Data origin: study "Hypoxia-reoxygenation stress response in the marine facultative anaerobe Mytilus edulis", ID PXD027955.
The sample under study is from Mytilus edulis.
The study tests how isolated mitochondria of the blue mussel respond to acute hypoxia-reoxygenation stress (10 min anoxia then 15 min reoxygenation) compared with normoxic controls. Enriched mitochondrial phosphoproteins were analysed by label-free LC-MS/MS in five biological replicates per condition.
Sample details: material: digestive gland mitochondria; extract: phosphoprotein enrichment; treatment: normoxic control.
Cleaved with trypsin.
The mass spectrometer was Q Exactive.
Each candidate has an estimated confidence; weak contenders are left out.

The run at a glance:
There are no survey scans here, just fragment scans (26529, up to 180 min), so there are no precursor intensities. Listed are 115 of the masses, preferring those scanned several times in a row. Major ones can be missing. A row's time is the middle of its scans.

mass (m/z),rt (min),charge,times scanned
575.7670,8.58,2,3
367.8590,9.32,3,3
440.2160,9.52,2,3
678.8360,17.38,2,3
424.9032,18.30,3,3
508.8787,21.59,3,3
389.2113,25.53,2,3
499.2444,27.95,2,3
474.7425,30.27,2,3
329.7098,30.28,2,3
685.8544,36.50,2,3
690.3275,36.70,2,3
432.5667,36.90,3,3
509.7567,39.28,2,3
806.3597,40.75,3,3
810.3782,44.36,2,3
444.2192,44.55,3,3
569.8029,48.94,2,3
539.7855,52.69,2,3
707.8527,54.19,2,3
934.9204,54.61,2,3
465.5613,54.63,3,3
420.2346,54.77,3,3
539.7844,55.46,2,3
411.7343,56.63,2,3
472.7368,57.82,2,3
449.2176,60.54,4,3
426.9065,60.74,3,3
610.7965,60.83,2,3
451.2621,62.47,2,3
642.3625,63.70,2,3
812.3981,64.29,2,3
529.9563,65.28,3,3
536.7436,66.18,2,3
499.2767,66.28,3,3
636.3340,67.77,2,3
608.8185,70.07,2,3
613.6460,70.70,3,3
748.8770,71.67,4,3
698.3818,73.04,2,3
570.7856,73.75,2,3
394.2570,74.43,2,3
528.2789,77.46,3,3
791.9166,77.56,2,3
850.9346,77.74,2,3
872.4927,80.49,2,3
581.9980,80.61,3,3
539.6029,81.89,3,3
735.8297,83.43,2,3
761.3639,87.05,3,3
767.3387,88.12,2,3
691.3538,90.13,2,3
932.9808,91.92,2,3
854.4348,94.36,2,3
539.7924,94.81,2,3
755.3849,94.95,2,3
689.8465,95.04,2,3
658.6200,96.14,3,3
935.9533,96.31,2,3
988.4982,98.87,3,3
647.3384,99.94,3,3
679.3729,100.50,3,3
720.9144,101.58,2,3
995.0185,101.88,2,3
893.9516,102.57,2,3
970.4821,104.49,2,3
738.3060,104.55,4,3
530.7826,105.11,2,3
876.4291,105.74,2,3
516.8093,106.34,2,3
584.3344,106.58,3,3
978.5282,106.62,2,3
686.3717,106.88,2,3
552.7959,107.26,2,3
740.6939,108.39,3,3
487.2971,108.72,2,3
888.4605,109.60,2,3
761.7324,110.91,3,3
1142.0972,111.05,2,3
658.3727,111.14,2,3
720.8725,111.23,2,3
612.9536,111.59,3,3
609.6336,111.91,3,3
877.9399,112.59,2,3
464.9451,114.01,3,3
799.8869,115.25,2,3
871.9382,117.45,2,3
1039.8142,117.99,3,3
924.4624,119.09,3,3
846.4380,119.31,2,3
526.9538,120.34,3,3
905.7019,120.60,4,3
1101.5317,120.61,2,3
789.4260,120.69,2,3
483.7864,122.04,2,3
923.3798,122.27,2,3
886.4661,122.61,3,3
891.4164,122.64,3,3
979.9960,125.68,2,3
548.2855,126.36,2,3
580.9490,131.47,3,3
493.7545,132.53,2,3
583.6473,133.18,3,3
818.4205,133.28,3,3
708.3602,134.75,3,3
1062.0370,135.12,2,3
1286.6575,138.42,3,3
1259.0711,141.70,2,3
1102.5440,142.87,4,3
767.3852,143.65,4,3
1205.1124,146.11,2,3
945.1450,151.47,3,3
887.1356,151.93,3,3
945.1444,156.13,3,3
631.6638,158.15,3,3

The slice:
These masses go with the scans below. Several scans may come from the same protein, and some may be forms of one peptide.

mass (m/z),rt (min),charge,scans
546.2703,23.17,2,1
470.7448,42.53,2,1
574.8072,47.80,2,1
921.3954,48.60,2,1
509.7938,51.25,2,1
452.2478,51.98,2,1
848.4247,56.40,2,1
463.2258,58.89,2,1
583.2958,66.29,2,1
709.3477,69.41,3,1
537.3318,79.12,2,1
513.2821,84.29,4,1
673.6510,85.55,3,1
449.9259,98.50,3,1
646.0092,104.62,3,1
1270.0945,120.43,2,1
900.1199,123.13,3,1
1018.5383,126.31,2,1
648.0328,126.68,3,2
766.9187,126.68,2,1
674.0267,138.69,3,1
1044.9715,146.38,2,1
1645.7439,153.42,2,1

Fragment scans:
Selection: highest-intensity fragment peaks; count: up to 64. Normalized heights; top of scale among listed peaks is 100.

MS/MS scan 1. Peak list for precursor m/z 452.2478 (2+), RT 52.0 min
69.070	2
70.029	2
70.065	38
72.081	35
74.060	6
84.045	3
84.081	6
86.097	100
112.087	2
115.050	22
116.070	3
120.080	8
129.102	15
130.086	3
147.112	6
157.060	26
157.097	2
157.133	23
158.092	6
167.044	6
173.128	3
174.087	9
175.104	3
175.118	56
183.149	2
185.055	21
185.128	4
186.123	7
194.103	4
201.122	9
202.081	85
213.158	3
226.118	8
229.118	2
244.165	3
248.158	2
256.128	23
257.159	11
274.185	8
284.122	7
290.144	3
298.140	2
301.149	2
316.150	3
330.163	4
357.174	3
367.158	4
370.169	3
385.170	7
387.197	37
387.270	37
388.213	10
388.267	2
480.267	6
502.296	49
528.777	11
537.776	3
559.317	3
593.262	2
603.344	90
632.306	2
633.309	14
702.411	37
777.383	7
Peak identities: y_1 +R = 175.118, y_2 +V = 274.185, y_3 +I = 387.270, y_4 +D = 502.296, y_5 +T = 603.344, y_6 +V = 702.411, b_2 +SN = 202.081, b_3 +V = 301.149, y_1-NH3 = 158.092, y_2-NH3 = 257.159, b_2-NH3 = 185.055, b_3-NH3 = 284.122, b_4-NH3 = 385.170, a_2 = 174.087, int(VT-CO) = 173.128, int(VT) = 201.122, int(IV) = 213.158, int(DI) = 229.118, int(VTD-H2O) = 298.140, int(VTD) = 316.150, int(TDI) = 330.163, Imm-V = 72.081, Imm-T = 74.060, Imm-L/I = 86.097, Imm-R-NH3 = 112.087
Leading candidate: SNVTDIVR
ID confidence: confident
Also possible: none

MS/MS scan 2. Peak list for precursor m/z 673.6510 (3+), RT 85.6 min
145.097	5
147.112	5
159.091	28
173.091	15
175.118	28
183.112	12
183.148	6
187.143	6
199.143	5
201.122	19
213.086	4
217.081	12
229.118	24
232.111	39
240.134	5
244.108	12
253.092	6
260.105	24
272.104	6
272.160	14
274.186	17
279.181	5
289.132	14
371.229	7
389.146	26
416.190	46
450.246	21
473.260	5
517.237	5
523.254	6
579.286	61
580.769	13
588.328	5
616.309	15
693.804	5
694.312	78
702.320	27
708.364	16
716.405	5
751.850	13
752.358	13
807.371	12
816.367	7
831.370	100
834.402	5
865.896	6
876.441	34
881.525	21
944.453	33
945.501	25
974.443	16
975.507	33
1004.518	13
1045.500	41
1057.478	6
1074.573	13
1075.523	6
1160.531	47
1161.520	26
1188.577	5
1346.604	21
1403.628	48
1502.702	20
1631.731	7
Peak identities: y_1 +R = 175.118, y_3 +FQ = 450.246, y_4 +E = 579.286, y_5 +D = 694.312, y_6 +H = 831.370, y_6^2 = 416.190, y_7 +L = 944.453, y_8 +T = 1045.500, y_8^2 = 523.254, y_9 +D = 1160.531, y_9^2 = 580.769, y_10 +W = 1346.604, y_11 +G = 1403.628, y_11^2 = 702.320, y_12 +V = 1502.702, y_12^2 = 751.850, y_13 +E = 1631.731, y_13^2 = 816.367, b_2 +KC(+57.02) = 289.132, b_4 +VE = 517.237, b_5 +V = 616.309, b_8 +GWD = 974.443, b_10 +TL = 1188.577, y_11-NH3^2 = 693.804, y_13-H2O^2 = 807.371, b_2-NH3 = 272.104, b_9-H2O = 1057.478, int(VE-CO) = 201.122, int(DT) = 217.081, int(VE) = 229.118, int(C(+57.02)V-CO) = 232.111, int(GW) = 244.108, int(HD) = 253.092, int(C(+57.02)V) = 260.105, int(C(+57.02)VE) = 389.146, Imm-W = 159.091, y_12^2 13C = 752.358
Leading candidate: KC(+57.02)VEVGWDTLHDEFQR
ID confidence: confident
Also possible: none

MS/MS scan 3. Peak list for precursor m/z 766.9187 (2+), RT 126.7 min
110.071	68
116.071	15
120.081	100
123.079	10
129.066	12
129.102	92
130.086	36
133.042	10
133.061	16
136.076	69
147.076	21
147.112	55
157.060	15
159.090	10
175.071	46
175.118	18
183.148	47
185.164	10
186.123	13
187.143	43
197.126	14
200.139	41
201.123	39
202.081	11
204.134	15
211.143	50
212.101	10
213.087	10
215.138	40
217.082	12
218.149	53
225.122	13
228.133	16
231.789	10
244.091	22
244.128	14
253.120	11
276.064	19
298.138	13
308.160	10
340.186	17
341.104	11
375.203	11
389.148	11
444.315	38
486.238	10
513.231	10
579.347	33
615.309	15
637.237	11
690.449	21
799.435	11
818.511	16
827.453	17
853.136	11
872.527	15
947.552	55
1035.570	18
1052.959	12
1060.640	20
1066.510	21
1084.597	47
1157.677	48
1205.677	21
Peak identities: y_1 +K = 147.112, y_2 +A = 218.149, y_4 +LL = 444.315, y_6 +FV = 690.449, y_7 +Q = 818.511, y_8 +E = 947.552, y_9 +L = 1060.640, y_10 +P = 1157.677, y_10^2 = 579.347, b_2 +SS = 175.071, y_1-H2O = 129.102, y_1-NH3 = 130.086, y_2-H2O = 200.139, y_2-NH3 = 201.123, b_2-H2O = 157.060, b_3-H2O = 244.091, a_2 = 147.076, int(PLE) = 340.186, int(QFV) = 375.203, int(PLEQF) = 615.309, Imm-F = 120.081
Leading candidate: SSSNPLEQFVLLAK
ID confidence: confident
Also possible: none

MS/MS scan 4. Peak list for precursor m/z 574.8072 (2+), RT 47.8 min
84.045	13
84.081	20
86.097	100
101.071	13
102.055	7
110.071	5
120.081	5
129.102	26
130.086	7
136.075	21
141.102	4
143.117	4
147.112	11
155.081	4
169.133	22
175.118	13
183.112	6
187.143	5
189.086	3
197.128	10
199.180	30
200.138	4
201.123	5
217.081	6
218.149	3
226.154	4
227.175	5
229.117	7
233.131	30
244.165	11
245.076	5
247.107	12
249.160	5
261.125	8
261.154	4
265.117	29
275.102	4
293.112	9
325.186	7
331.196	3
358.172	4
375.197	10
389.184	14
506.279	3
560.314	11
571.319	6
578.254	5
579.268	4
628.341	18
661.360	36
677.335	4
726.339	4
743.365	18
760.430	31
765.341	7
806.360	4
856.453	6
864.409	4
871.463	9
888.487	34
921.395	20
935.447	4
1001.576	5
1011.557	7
Peak identities: y_1 +R = 175.118, y_5 = 560.314, y_6 +T = 661.360, y_7 +V = 760.430, y_8 +Q = 888.487, y_9 +L = 1001.576, b_2 +M(+15.99)L = 261.125, b_3 +Q = 389.184, y_8-NH3 = 871.463, b_2-CH4SO = 197.128, b_3-CH4SO = 325.186, a_2 = 233.131, Imm-Q-NH3 = 84.045, Imm-L/I = 86.097, Imm-Q = 101.071
Leading candidate: M(+15.99)LQVTSNALR
ID confidence: confident
Also possible: none

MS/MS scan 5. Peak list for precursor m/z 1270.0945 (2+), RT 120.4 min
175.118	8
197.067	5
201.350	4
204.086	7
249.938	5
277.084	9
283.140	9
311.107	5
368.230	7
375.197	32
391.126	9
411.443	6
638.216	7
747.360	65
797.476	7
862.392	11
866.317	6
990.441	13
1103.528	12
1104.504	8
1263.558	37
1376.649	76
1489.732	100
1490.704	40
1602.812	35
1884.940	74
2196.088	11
Peak identities: y_1 +R = 175.118, y_3 +AE = 375.197, y_7 = 747.360, y_8 +D = 862.392, y_9 +Q = 990.441, y_10 +I = 1103.528, y_11 +C(+57.02) = 1263.558, y_12 +L = 1376.649, y_13 +I = 1489.732, y_14 +I = 1602.812, y_17 +PNA = 1884.940, b_5-NH3 = 638.216, int(M(+15.99)E) = 277.084, int(PNA) = 283.140, int(YM(+15.99)) = 311.107, int(M(+15.99)EN) = 391.126
Leading candidate: TYM(+15.99)ENPNAIILC(+57.02)IQDGSLDAER
ID confidence: confident
Also possible: none

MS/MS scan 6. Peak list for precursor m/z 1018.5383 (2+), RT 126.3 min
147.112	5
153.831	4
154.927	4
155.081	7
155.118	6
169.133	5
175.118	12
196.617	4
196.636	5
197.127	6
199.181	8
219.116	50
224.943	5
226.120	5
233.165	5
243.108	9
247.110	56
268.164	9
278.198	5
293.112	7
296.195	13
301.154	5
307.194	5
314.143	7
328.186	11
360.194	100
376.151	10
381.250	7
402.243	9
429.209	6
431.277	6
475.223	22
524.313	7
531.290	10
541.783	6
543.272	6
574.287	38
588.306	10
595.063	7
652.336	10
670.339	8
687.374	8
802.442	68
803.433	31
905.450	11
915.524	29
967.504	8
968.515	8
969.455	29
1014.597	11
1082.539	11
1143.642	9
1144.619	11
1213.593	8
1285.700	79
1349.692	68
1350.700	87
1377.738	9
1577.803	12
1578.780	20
Peak identities: y_1 +K = 147.112, y_6 = 652.336, y_9 +STE = 969.455, y_10 +I = 1082.539, y_13 +PGI = 1349.692, y_15 +DL = 1577.803, b_2 +M(+15.99)V = 247.110, b_3 +L = 360.194, b_5 +VD = 574.287, b_6 +L = 687.374, y_9-CH4SO = 905.450, y_13-CH4SO = 1285.700, b_3-CH4SO = 296.195, a_2 = 219.116, int(LPG) = 268.164, int(LVD) = 328.186, int(LPGI) = 381.250, y_13 13C = 1350.700
Leading candidate: M(+15.99)VLVDLPGIISTETSVM(+15.99)AK
ID confidence: confident
Also possible: none

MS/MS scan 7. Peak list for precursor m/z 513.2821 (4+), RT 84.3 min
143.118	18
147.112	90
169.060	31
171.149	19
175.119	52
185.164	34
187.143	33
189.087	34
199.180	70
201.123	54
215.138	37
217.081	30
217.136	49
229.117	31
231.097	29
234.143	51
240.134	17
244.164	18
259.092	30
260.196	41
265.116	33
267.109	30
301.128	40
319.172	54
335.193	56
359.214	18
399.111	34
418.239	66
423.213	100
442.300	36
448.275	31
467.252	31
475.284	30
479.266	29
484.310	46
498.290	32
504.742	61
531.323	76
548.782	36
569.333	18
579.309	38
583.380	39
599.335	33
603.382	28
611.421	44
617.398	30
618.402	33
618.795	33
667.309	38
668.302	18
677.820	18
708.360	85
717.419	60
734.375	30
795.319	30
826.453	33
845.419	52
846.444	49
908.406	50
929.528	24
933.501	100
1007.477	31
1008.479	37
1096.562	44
Peak identities: y_1 +K = 147.112, y_2 +L = 260.196, y_4 +NT = 475.284, y_5 +K = 603.382, y_6 +N = 717.419, y_6^2 = 359.214, y_8 +SE = 933.501, y_8^2 = 467.252, y_9 +Y = 1096.562, y_9^2 = 548.782, y_11^2 +EE = 677.820, y_12^2 +L = 734.375, b_4 = 484.310, b_5 +V = 583.380, b_4-NH3^2 = 234.143, a_2 = 199.180
Leading candidate: IIKEVLEEYSENKNTLK
ID confidence: confident
Also possible: none

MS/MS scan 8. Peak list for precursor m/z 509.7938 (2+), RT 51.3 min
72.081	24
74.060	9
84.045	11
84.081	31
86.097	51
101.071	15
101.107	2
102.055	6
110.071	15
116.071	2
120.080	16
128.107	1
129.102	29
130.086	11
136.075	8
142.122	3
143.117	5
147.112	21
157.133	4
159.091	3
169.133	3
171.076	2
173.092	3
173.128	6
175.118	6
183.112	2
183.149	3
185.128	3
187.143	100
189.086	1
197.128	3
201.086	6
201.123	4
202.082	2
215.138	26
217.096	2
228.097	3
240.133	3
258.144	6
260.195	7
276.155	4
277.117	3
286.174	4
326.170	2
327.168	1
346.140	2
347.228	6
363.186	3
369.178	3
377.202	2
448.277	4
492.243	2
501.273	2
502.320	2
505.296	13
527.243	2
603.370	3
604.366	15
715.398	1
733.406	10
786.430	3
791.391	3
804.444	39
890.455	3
Peak identities: y_1 +K = 147.112, y_2 +I = 260.195, y_3 +S = 347.228, y_4 +T = 448.277, y_5 +G = 505.296, y_6 +V = 604.366, y_7 +E = 733.406, y_8 +A = 804.444, b_2 +TL = 215.138, b_3 +A = 286.174, y_1-H2O = 129.102, y_1-NH3 = 130.086, y_7-H2O = 715.398, y_8-H2O = 786.430, b_2-H2O = 197.128, a_1 = 74.060, a_2 = 187.143, precursor-NH3^2 = 501.273, int(LA-CO) = 157.133, int(TS-H2O) = 171.076, int(AE-CO) = 173.092, int(SI-CO) = 173.128, int(SI-H2O) = 183.112, int(LA) = 185.128, int(TS) = 189.086, int(AE) = 201.086, int(SI) = 201.123, int(VGT-H2O) = 240.133, int(VGT) = 258.144, Imm-V = 72.081, Imm-E-H2O = 84.045, Imm-K-NH3 = 84.081, Imm-L/I = 86.097, Imm-K = 101.107, Imm-E = 102.055
Leading candidate: TLAEVGTSIK
ID confidence: confident
Also possible: none

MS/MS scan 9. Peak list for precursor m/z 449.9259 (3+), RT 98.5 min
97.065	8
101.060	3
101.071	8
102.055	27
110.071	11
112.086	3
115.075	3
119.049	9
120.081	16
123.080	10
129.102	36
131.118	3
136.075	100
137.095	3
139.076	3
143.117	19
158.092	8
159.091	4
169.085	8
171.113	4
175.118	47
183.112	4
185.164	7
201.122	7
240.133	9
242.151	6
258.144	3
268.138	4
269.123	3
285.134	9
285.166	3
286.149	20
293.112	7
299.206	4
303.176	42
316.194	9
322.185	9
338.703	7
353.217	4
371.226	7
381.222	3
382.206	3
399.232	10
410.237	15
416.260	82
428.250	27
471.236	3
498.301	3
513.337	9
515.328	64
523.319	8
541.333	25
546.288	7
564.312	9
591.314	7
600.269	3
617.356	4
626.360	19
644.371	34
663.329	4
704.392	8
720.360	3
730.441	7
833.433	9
Peak identities: y_1 +R = 175.118, y_2 +Q = 303.176, y_3 +L = 416.260, y_4 +V = 515.328, y_5 +E = 644.371, b_2 +GL = 171.113, b_3 +K = 299.206, b_4 +E = 428.250, b_5 +I = 541.333, b_6 +Y = 704.392, b_7 +E = 833.433, y_1-NH3 = 158.092, y_2-H2O = 285.166, y_2-NH3 = 286.149, y_3-NH3 = 399.232, y_4-NH3 = 498.301, y_5-H2O = 626.360, b_4-H2O = 410.237, b_5-H2O = 523.319, a_2 = 143.117, a_5 = 513.337, int(KE-H2O) = 240.133, int(LQ) = 242.151, int(KE) = 258.144, int(YE) = 293.112, int(LKE-H2O) = 353.217, int(LKE) = 371.226, Imm-Q = 101.071, Imm-E = 102.055, Imm-R-NH3 = 112.086, Imm-Y = 136.075
Leading candidate: GLKEIYEVLQR
ID confidence: confident
Also possible: none

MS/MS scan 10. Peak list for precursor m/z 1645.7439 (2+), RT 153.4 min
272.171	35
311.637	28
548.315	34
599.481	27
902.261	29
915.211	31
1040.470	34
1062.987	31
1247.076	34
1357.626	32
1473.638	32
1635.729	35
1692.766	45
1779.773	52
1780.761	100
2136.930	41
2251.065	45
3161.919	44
Peak identities: y_2 +PR = 272.171, y_4 +YL = 548.315, y_11 = 1357.626, y_13 +YD = 1635.729, y_14 +G = 1692.766, y_15 +S = 1779.773, y_18 +DEL = 2136.930, b_9 = 1040.470
Leading candidate: SLIDM(+15.99)YSDVLDELSGYDSTYNTQDYLPR at M+1
ID confidence: probable
Also possible: none

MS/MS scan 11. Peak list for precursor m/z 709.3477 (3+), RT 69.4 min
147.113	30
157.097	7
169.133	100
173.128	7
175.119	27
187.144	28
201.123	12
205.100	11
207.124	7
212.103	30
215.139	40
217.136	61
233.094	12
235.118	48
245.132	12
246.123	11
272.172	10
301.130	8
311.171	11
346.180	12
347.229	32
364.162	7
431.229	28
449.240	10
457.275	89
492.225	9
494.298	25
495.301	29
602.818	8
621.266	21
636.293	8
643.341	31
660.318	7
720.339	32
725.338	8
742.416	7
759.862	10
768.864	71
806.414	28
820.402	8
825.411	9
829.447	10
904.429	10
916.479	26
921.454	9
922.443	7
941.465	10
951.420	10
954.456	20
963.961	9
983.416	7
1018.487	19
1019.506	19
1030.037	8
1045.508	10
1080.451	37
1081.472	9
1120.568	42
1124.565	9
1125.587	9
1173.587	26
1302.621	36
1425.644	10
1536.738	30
Peak identities: y_1 +K = 147.113, y_4 +PNV = 457.275, y_6 +GE = 643.341, y_7 +V = 742.416, y_8 +S = 829.447, y_9 +S = 916.479, y_10 +E = 1045.508, y_11 +Q = 1173.587, y_12 +E = 1302.621, y_13^2 +H = 720.339, y_14 +P = 1536.738, y_14^2 = 768.864, y_15^2 +I = 825.411, y_17^2 +TM = 941.465, b_2 +LM = 245.132, b_3 +T = 346.180, y_14-H2O^2 = 759.862, b_7-H2O = 806.414, a_2 = 217.136, int(VG) = 157.097, int(MT-CO) = 205.100, int(PH-CO) = 207.124, int(PN) = 212.103, int(MT) = 233.094, int(PH) = 235.118, int(PNV) = 311.171, int(PHE) = 364.162, int(PHEQE) = 621.266
Leading candidate: LMTMIPHEQESSVGEPNVK
ID confidence: confident
Also possible: none

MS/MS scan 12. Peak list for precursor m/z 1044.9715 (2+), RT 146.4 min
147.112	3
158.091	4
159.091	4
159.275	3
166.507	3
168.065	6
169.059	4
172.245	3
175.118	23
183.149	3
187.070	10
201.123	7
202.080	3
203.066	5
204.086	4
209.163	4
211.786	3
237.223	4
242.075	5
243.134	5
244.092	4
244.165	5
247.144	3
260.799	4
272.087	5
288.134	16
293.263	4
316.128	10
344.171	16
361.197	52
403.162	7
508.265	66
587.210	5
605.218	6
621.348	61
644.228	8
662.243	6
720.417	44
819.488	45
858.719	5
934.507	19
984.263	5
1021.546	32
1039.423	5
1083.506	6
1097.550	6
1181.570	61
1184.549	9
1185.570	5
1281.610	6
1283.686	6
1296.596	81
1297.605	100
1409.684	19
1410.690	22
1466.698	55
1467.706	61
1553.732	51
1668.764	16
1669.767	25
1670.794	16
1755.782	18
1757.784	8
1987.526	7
Peak identities: y_1 +R = 175.118, y_2 +W = 361.197, y_3 +F = 508.265, y_4 +L = 621.348, y_5 +V = 720.417, y_6 +V = 819.488, y_7 +D = 934.507, y_8 +S = 1021.546, y_9 +C(+57.02) = 1181.570, y_10 +D = 1296.596, y_11 +L = 1409.684, y_12 +G = 1466.698, y_13 +S = 1553.732, y_14 +D = 1668.764, y_15 +S = 1755.782, b_2 +EG = 187.070, y_1-NH3 = 158.091, y_2-NH3 = 344.171, b_2-H2O = 169.059, b_3-H2O = 316.128, b_4-H2O = 403.162, b_6-H2O = 605.218, b_7-H2O = 662.243, int(SD) = 203.066, Imm-W = 159.091, y_10 13C = 1297.605, y_11 13C = 1410.690, y_12 13C = 1467.706, y_14 13C = 1669.767
Leading candidate: EGFSDSGLDC(+57.02)SDVVLFWR
ID confidence: confident
Also possible: none

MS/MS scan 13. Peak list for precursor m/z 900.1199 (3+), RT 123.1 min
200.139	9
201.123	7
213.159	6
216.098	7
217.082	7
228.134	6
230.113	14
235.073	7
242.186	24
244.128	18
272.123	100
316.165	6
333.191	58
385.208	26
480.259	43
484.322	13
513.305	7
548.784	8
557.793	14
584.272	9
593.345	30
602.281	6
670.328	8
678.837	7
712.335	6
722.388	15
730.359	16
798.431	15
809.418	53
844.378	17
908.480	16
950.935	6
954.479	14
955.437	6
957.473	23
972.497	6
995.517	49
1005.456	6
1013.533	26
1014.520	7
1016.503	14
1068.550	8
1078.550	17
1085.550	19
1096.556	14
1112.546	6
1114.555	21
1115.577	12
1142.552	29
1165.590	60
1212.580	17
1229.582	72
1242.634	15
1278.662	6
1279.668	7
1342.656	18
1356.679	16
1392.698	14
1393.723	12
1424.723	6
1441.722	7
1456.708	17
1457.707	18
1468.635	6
Peak identities: y_2 +WK = 333.191, y_3 +F = 480.259, y_4 +L = 593.345, y_5 +E = 722.388, y_6 +S = 809.418, y_7 +V = 908.480, y_8 +S = 995.517, y_9 +M(+15.99) = 1142.552, y_10 +S = 1229.582, y_11 +L = 1342.656, y_12 +N = 1456.708, b_3 +DGV = 272.123, b_4 +L = 385.208, b_5 +K = 513.305, b_8 +PST = 798.431, b_10 +TN = 1013.533, b_11 +T = 1114.555, b_11^2 = 557.793, b_12 +Q = 1242.634, b_13 +N = 1356.679, b_13^2 = 678.837, y_2-NH3 = 316.165, y_9-CH4SO = 1078.550, y_10-CH4SO = 1165.590, y_10-NH3 = 1212.580, y_11-CH4SO = 1278.662, b_11-H2O = 1096.556, b_11-H2O^2 = 548.784, b_13-NH3^2 = 670.328, a_3 = 244.128, int(NL-CO) = 200.139, int(LS) = 201.123, int(VL) = 213.159, int(TN) = 216.098, int(SE) = 217.082, int(NL) = 228.134, int(TQ) = 230.113, int(SM(+15.99)) = 235.073, int(LK) = 242.186, int(PSTTNT) = 602.281, y_11-CH4SO 13C = 1279.668, y_12 13C = 1457.707
Leading candidate: DGVLKPSTTNTQNLSM(+15.99)SVSELFWK
ID confidence: confident
Also possible: none

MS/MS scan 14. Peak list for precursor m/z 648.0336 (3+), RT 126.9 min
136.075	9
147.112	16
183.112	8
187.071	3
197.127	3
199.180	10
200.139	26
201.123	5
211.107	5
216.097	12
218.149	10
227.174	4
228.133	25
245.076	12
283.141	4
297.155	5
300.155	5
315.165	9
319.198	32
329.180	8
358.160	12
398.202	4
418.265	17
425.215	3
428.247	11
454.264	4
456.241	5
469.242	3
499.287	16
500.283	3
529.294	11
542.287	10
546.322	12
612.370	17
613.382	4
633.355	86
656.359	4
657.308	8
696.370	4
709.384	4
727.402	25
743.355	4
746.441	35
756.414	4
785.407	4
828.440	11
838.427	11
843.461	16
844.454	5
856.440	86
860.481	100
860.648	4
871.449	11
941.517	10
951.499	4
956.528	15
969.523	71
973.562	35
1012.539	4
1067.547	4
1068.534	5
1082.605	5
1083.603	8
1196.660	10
Peak identities: y_1 +K = 147.112, y_2 +A = 218.149, y_3 +T = 319.198, y_4 +V = 418.265, y_5 +Q = 546.322, y_6 +S = 633.355, y_7 +L = 746.441, y_8 +N = 860.481, y_9 +I = 973.562, y_15^2 = 843.461, b_2 +AK = 200.139, b_5 +GEI = 499.287, b_6 +L = 612.370, b_7 +D = 727.402, b_8 +E = 856.440, b_9 +I = 969.523, b_10 +I = 1082.605, b_11 +N = 1196.660, y_2-NH3 = 201.123, y_5-NH3 = 529.294, b_2-NH3 = 183.112, b_7-H2O = 709.384, b_8-H2O = 838.427, a_8 = 828.440, int(GE) = 187.071, int(IL-CO) = 199.180, int(SQ) = 216.097, int(IL) = 227.174, int(IN) = 228.133, int(DE) = 245.076, int(KGE-H2O) = 297.155, int(GEI) = 300.155, int(KGE) = 315.165, int(LSQ) = 329.180, int(LDE) = 358.160, int(KGEI) = 428.247
Leading candidate: AKGEILDEIINLSQVTAK
ID confidence: confident
Also possible: none

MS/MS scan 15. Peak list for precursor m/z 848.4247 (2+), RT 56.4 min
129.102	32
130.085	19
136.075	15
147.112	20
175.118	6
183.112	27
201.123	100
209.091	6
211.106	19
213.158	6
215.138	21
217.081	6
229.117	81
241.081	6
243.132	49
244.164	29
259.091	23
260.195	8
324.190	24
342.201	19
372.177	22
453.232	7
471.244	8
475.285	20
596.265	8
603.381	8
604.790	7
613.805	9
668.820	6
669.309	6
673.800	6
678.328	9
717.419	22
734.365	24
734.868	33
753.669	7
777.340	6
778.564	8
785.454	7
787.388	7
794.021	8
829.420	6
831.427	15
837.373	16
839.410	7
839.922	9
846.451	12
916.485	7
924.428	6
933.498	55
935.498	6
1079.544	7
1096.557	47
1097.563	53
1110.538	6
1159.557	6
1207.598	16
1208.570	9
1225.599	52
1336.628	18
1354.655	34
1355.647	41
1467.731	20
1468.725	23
Against scan 7, this peptide measures about 354.26 Da lighter. The peaks in common include that scan's y_1, y_2, y_4, y_5, y_6, y_8, y_9 and y_12^2. Moved by the same mass: that scan's b_5 to 229.117 (b_2 here).
Peak identities: y_1 +K = 147.112, y_2 +L = 260.195, y_4 +NT = 475.285, y_5 +K = 603.381, y_6 +N = 717.419, y_8 +SE = 933.498, y_9 +Y = 1096.557, y_10 +E = 1225.599, y_11 +E = 1354.655, y_12 +L = 1467.731, y_12^2 = 734.365, b_2 +EV = 229.117, b_3 +L = 342.201, b_4 +E = 471.244, y_1-H2O = 129.102, y_1-NH3 = 130.085, y_10-H2O = 1207.598, y_10-NH3 = 1208.570, y_10-NH3^2 = 604.790, y_11-H2O = 1336.628, y_11-H2O^2 = 668.820, y_11-NH3^2 = 669.309, b_2-H2O = 211.106, b_3-H2O = 324.190, b_4-H2O = 453.232, a_2 = 201.123, precursor-H2O^2 = 839.410, int(VL) = 213.158, int(TL) = 215.138, int(SE) = 217.081, int(EE-H2O) = 241.081, int(LE) = 243.132, int(EE) = 259.091, int(LEE) = 372.177, Imm-Y = 136.075, y_12^2 13C = 734.868, y_9 13C = 1097.563, y_11 13C = 1355.647, y_12 13C = 1468.725
Leading candidate: EVLEEYSENKNTLK
ID confidence: confident
Also possible: none

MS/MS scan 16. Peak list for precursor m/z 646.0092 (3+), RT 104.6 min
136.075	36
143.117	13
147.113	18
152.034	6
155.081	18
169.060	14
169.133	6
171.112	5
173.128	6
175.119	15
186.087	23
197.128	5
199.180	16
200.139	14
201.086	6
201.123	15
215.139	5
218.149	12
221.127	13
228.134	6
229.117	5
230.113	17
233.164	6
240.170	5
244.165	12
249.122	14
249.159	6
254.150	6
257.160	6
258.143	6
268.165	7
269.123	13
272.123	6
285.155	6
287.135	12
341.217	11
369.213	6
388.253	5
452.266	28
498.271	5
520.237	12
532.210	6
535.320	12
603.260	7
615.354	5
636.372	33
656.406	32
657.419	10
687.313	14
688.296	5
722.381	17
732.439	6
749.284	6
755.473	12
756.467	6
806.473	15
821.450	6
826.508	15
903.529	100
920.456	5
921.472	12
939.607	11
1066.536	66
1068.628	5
Peak identities: y_1 +K = 147.113, y_2 +A = 218.149, y_4 +VA = 388.253, y_5 +F = 535.320, y_5^2 = 268.165, y_6 +T = 636.372, y_8 +GI = 806.473, y_9 +P = 903.529, y_9^2 = 452.266, b_2 +GQ = 186.087, b_3 +T = 287.135, y_2-H2O = 200.139, y_2-NH3 = 201.123, y_7-NH3 = 732.439, b_2-NH3 = 169.060, b_3-H2O = 269.123, b_7-H2O = 687.313, b_7-NH3 = 688.296, int(AEA) = 272.123, int(PGIT) = 369.213
Leading candidate: GQTFAEAVTQPGITFVAAK
ID confidence: confident
Also possible: none

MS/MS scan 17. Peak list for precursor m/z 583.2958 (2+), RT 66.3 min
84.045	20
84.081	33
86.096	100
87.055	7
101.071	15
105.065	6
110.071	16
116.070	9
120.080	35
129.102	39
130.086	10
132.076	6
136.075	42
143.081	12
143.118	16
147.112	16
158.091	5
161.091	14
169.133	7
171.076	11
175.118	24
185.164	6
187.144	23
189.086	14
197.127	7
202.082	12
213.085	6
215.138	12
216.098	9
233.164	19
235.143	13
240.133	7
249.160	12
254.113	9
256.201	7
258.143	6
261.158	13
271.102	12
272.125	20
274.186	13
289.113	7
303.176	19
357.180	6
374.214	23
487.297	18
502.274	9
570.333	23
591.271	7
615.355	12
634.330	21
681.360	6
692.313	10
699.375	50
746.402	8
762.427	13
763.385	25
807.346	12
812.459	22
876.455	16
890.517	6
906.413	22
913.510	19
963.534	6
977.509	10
Peak identities: y_1 +R = 175.118, y_3 +GA = 303.176, y_4 +A = 374.214, y_5 +I = 487.297, y_6 +M(+15.99) = 634.330, y_8 +LE = 876.455, y_9 +T = 977.509, b_2 +TS = 189.086, y_1-NH3 = 158.091, y_6-CH4SO = 570.333, y_7-CH4SO = 699.375, y_8-CH4SO = 812.459, y_9-CH4SO = 913.510, b_2-H2O = 171.076, b_3-H2O = 272.125, a_2 = 161.091, Imm-E-H2O = 84.045, Imm-L/I = 86.096
Leading candidate: TSTLEM(+15.99)IAGAR
ID confidence: confident
Also possible: none

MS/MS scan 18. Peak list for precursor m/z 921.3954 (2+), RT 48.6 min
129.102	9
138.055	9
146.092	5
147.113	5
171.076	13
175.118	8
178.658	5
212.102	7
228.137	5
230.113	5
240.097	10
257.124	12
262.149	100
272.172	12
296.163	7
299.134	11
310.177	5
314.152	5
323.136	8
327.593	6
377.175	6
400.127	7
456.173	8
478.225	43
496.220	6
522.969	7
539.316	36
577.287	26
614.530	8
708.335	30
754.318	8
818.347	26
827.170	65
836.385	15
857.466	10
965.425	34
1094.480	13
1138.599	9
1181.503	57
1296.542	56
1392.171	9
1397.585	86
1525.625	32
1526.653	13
Peak identities: y_1 +R = 175.118, y_2 +S = 262.149, y_3 +D = 377.175, y_4 +T = 478.225, y_5 +V = 577.287, y_6 +M = 708.335, y_7 +Q = 836.385, y_8 +E = 965.425, y_9 +E = 1094.480, y_10 +S = 1181.503, y_11 +D = 1296.542, y_12 +T = 1397.585, y_13 +Q = 1525.625, y_13-H2O^2 = 754.318, y_14-H2O^2 = 818.347, b_2-H2O = 171.076, b_3-H2O = 299.134, int(TQ-H2O) = 212.102, int(TQ) = 230.113, int(QQ) = 257.124
Leading candidate: STQQTDSEEQMVTDSR
ID confidence: confident
Also possible: none

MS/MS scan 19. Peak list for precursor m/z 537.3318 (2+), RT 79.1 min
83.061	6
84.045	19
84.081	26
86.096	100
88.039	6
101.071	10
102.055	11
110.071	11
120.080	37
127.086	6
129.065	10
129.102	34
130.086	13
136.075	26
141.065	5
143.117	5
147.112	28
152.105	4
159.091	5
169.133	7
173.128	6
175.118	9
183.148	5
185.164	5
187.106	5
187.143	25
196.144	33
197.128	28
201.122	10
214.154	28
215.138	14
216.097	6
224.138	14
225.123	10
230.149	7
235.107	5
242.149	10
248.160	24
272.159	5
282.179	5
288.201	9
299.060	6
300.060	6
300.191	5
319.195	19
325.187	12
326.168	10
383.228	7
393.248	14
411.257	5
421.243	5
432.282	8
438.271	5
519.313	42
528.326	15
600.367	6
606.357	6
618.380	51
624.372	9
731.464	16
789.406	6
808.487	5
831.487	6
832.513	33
Peak identities: y_1 +K = 147.112, y_2 +T = 248.160, y_3 +A = 319.195, y_4 +L = 432.282, y_5 +S = 519.313, y_6 +V = 618.380, y_7 +I = 731.464, y_8 +T = 832.513, b_2 +QL = 242.149, y_1-H2O = 129.102, y_1-NH3 = 130.086, y_2-H2O = 230.149, y_6-H2O = 600.367, b_2-H2O = 224.138, b_2-NH3 = 225.123, b_3-H2O = 325.187, b_3-NH3 = 326.168, b_4-H2O = 438.271, b_6-H2O = 624.372, b_8-H2O = 808.487, a_1 = 101.071, a_2 = 214.154, precursor-H2O^2 = 528.326, int(SL-CO) = 173.128, int(VS) = 187.106, int(LT-CO) = 187.143, int(LT-H2O) = 197.128, int(SL) = 201.122, int(LT) = 215.138, int(SLA) = 272.159, int(IVS-H2O) = 282.179, int(IVS) = 300.191, Imm-Q-NH3 = 84.045, Imm-K-NH3 = 84.081, Imm-L/I = 86.096
Leading candidate: QLTIVSLATK
ID confidence: confident
Also possible: none

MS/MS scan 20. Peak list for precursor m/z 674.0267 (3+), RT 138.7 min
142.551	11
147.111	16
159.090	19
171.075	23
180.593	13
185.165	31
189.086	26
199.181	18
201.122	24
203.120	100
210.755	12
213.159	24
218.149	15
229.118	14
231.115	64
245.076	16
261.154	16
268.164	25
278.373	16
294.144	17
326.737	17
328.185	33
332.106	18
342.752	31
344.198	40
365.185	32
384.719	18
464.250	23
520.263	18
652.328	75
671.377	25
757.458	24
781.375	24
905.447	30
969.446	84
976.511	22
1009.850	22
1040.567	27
Against scan 6, this peptide measures about 16.00 Da lighter. Recurring here: scan 6's y_1, y_6 and y_9. Shifted by that mass: that scan's b_3 to 344.198, b_6 to 671.377.
Peak identities: y_1 +K = 147.111, y_2 +A = 218.149, y_3 +M(+15.99) = 365.185, y_4 +V = 464.250, y_6 +TS = 652.328, y_7 +E = 781.375, y_9 +ST = 969.446, b_2 +MV = 231.115, b_3 +L = 344.198, b_6 +VDL = 671.377, y_2-NH3 = 201.122, y_9-CH4SO = 905.447, a_2 = 203.120, int(ST-H2O) = 171.075, int(VL-CO) = 185.165, int(ST) = 189.086, int(VL) = 213.159, int(DL) = 229.118, int(LPG) = 268.164, int(LVD) = 328.185
Leading candidate: MVLVDLPGIISTETSVM(+15.99)AK
ID confidence: confident
Also possible: none

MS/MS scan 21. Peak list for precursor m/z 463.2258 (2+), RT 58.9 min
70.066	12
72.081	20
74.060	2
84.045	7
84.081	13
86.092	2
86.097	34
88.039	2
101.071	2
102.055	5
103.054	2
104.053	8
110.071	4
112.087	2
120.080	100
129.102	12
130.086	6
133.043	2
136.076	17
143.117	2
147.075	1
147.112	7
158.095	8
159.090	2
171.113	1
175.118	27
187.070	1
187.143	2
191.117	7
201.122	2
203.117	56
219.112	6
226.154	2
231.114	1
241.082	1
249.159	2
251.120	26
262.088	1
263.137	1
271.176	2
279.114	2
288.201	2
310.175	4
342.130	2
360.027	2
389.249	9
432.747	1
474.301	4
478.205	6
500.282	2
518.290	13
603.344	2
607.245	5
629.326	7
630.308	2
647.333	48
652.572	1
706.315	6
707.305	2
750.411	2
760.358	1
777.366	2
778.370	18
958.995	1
Peak identities: y_1 +R = 175.118, y_2 +L = 288.201, y_3 +T = 389.249, y_4 +E = 518.290, y_5 +E = 647.333, y_6 +M = 778.370, b_2 +FM = 279.114, y_2-NH3 = 271.176, y_4-H2O = 500.282, y_5-H2O = 629.326, y_5-NH3 = 630.308, y_6-H2O = 760.358, a_2 = 251.120, Imm-T = 74.060, Imm-E-H2O = 84.045, Imm-L/I = 86.097, Imm-E = 102.055, Imm-M = 104.053, Imm-R-NH3 = 112.087, Imm-F = 120.080
Leading candidate: FMEETLR
ID confidence: confident
Also possible: none

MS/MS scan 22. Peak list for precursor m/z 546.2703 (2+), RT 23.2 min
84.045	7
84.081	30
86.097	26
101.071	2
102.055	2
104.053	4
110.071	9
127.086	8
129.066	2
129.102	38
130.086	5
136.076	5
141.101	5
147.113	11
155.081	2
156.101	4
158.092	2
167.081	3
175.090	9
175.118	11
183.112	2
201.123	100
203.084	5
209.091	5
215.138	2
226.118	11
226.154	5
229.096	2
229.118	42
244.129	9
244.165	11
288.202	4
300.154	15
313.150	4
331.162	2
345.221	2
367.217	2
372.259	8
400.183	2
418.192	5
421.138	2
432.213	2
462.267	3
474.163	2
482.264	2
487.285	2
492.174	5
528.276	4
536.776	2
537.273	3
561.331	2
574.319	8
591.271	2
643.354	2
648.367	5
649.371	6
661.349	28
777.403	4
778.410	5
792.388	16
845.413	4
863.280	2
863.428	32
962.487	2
Peak identities: y_1 +K = 147.113, y_2 +P = 244.165, y_3 +K = 372.259, y_4 +D = 487.285, y_5 +S = 574.319, y_6 +S = 661.349, y_7 +M = 792.388, y_8 +A = 863.428, y_8^2 = 432.213, b_2 +DI = 229.118, b_3 +A = 300.154, y_1-H2O = 129.102, y_1-NH3 = 130.086, y_2-H2O = 226.154, y_8-H2O = 845.413, a_2 = 201.123, int(AM-CO) = 175.090, int(AM) = 203.084, int(DK) = 244.129, int(SDK-H2O) = 313.150, int(SDK) = 331.162, int(SSDK) = 418.192, int(MSSD) = 421.138, Imm-K-NH3 = 84.081, Imm-L/I = 86.097, Imm-M = 104.053
Leading candidate: DIAMSSDKPK
ID confidence: probable
Also possible: none

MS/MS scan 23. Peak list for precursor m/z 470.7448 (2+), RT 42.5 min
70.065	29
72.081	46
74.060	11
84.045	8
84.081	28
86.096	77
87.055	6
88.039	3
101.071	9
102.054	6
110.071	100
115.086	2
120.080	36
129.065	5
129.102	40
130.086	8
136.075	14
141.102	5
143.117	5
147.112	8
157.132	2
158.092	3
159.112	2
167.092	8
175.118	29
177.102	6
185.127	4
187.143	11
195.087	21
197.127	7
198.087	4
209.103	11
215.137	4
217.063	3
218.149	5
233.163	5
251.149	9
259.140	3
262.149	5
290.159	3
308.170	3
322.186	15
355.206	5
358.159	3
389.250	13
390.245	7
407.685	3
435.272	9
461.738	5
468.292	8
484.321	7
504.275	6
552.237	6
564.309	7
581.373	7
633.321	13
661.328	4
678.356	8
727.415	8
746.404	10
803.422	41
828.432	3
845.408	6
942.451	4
Peak identities: y_1 +R = 175.118, y_3 +IT = 389.250, y_4 +D = 504.275, y_5 +E = 633.321, y_6 +I = 746.404, y_7 +G = 803.422, b_2 +HG = 195.087, b_3 +I = 308.170, b_5 +ED = 552.237, y_1-NH3 = 158.092, y_2-NH3 = 259.140, b_3-H2O = 290.159, a_2 = 167.092, precursor-H2O^2 = 461.738, int(IT-CO) = 187.143, int(IT-H2O) = 197.127, int(IT) = 215.137, int(IED) = 358.159, Imm-T = 74.060, Imm-E-H2O = 84.045, Imm-L/I = 86.096, Imm-D = 88.039, Imm-E = 102.054, Imm-H = 110.071
Leading candidate: HGIEDITR
ID confidence: confident
Also possible: none

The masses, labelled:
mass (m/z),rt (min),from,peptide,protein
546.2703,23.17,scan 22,DIAMSSDKPK,COPS7 (A0A8S3UTK1)
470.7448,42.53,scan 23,HGIEDITR,Voltage-gated hydrogen channel 1 (A0A8S3TPU6)
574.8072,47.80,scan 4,M(+15.99)LQVTSNALR,"Dynamin-like GTPase OPA1, mitochondrial (A0A8S3TBF0)"
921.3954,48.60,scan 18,STQQTDSEEQMVTDSR,COPS7 (A0A8S3UTK1)
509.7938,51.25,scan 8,TLAEVGTSIK,CTSD (A0A8S3QMP9)
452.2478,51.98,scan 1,SNVTDIVR,"Dynamin-like GTPase OPA1, mitochondrial (A0A8S3TBF0)"
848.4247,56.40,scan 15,EVLEEYSENKNTLK,"Dynamin-like GTPase OPA1, mitochondrial (A0A8S3TBF0)"
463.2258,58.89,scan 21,FMEETLR,"Dynamin-like GTPase OPA1, mitochondrial (A0A8S3TBF0)"
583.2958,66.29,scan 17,TSTLEM(+15.99)IAGAR,"Dynamin-like GTPase OPA1, mitochondrial (A0A8S3TBF0)"
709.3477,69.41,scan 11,LMTMIPHEQESSVGEPNVK,EHD1 (A0A8S3UZJ1)
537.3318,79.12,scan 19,QLTIVSLATK,COPS7 (A0A8S3UTK1)
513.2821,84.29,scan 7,IIKEVLEEYSENKNTLK,"Dynamin-like GTPase OPA1, mitochondrial (A0A8S3TBF0)"
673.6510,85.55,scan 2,KC(+57.02)VEVGWDTLHDEFQR,"Dynamin-like GTPase OPA1, mitochondrial (A0A8S3TBF0)"
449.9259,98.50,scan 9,GLKEIYEVLQR,EHD1 (A0A8S3UZJ1)
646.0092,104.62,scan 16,GQTFAEAVTQPGITFVAAK,CTSD (A0A8S3QMP9)
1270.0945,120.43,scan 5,TYM(+15.99)ENPNAIILC(+57.02)IQDGSLDAER,"Dynamin-like GTPase OPA1, mitochondrial (A0A8S3TBF0)"
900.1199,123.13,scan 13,DGVLKPSTTNTQNLSM(+15.99)SVSELFWK,"Dynamin-like GTPase OPA1, mitochondrial (A0A8S3TBF0)"
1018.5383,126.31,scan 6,M(+15.99)VLVDLPGIISTETSVM(+15.99)AK,"Dynamin-like GTPase OPA1, mitochondrial (A0A8S3TBF0)"
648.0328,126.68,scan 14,AKGEILDEIINLSQVTAK,"Dynamin-like GTPase OPA1, mitochondrial (A0A8S3TBF0)"
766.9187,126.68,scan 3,SSSNPLEQFVLLAK,COPS7 (A0A8S3UTK1)
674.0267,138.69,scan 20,MVLVDLPGIISTETSVM(+15.99)AK,"Dynamin-like GTPase OPA1, mitochondrial (A0A8S3TBF0)"
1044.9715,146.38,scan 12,EGFSDSGLDC(+57.02)SDVVLFWR,"Dynamin-like GTPase OPA1, mitochondrial (A0A8S3TBF0)"
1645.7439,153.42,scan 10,SLIDM(+15.99)YSDVLDELSGYDSTYNTQDYLPR at M+1,"Dynamin-like GTPase OPA1, mitochondrial (A0A8S3TBF0)"

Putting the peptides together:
- Scans 1, 2, 4, 5, 6, 7, 10, 12, 13, 14, 15, 17, 20 and 21: 13 peptides of Dynamin-like GTPase OPA1, mitochondrial (MEDL_40727, A0A8S3TBF0). These scans cover residues 15-42, 54-64, 146-164, 176-205, 283-306, 349-366, 420-435, 500-506, 618-635, 639-648 and 662-678 of its 713 residues.
- Scans 3, 18, 19 and 22: 4 peptides of COPS7 (MEDL_60565, A0A8S3UTK1). These scans cover residues 5-18, 96-105 and 205-230 of its 248 residues.
- Scans 8 and 16: 2 peptides of CTSD (MEDL_10698, A0A8S3QMP9). These scans cover residues 33-42 and 160-178 of its 444 residues.
- Scans 9 and 11: 2 peptides of EHD1 (MEDL_62611, A0A8S3UZJ1). These scans cover residues 295-305 and 354-372 of its 495 residues.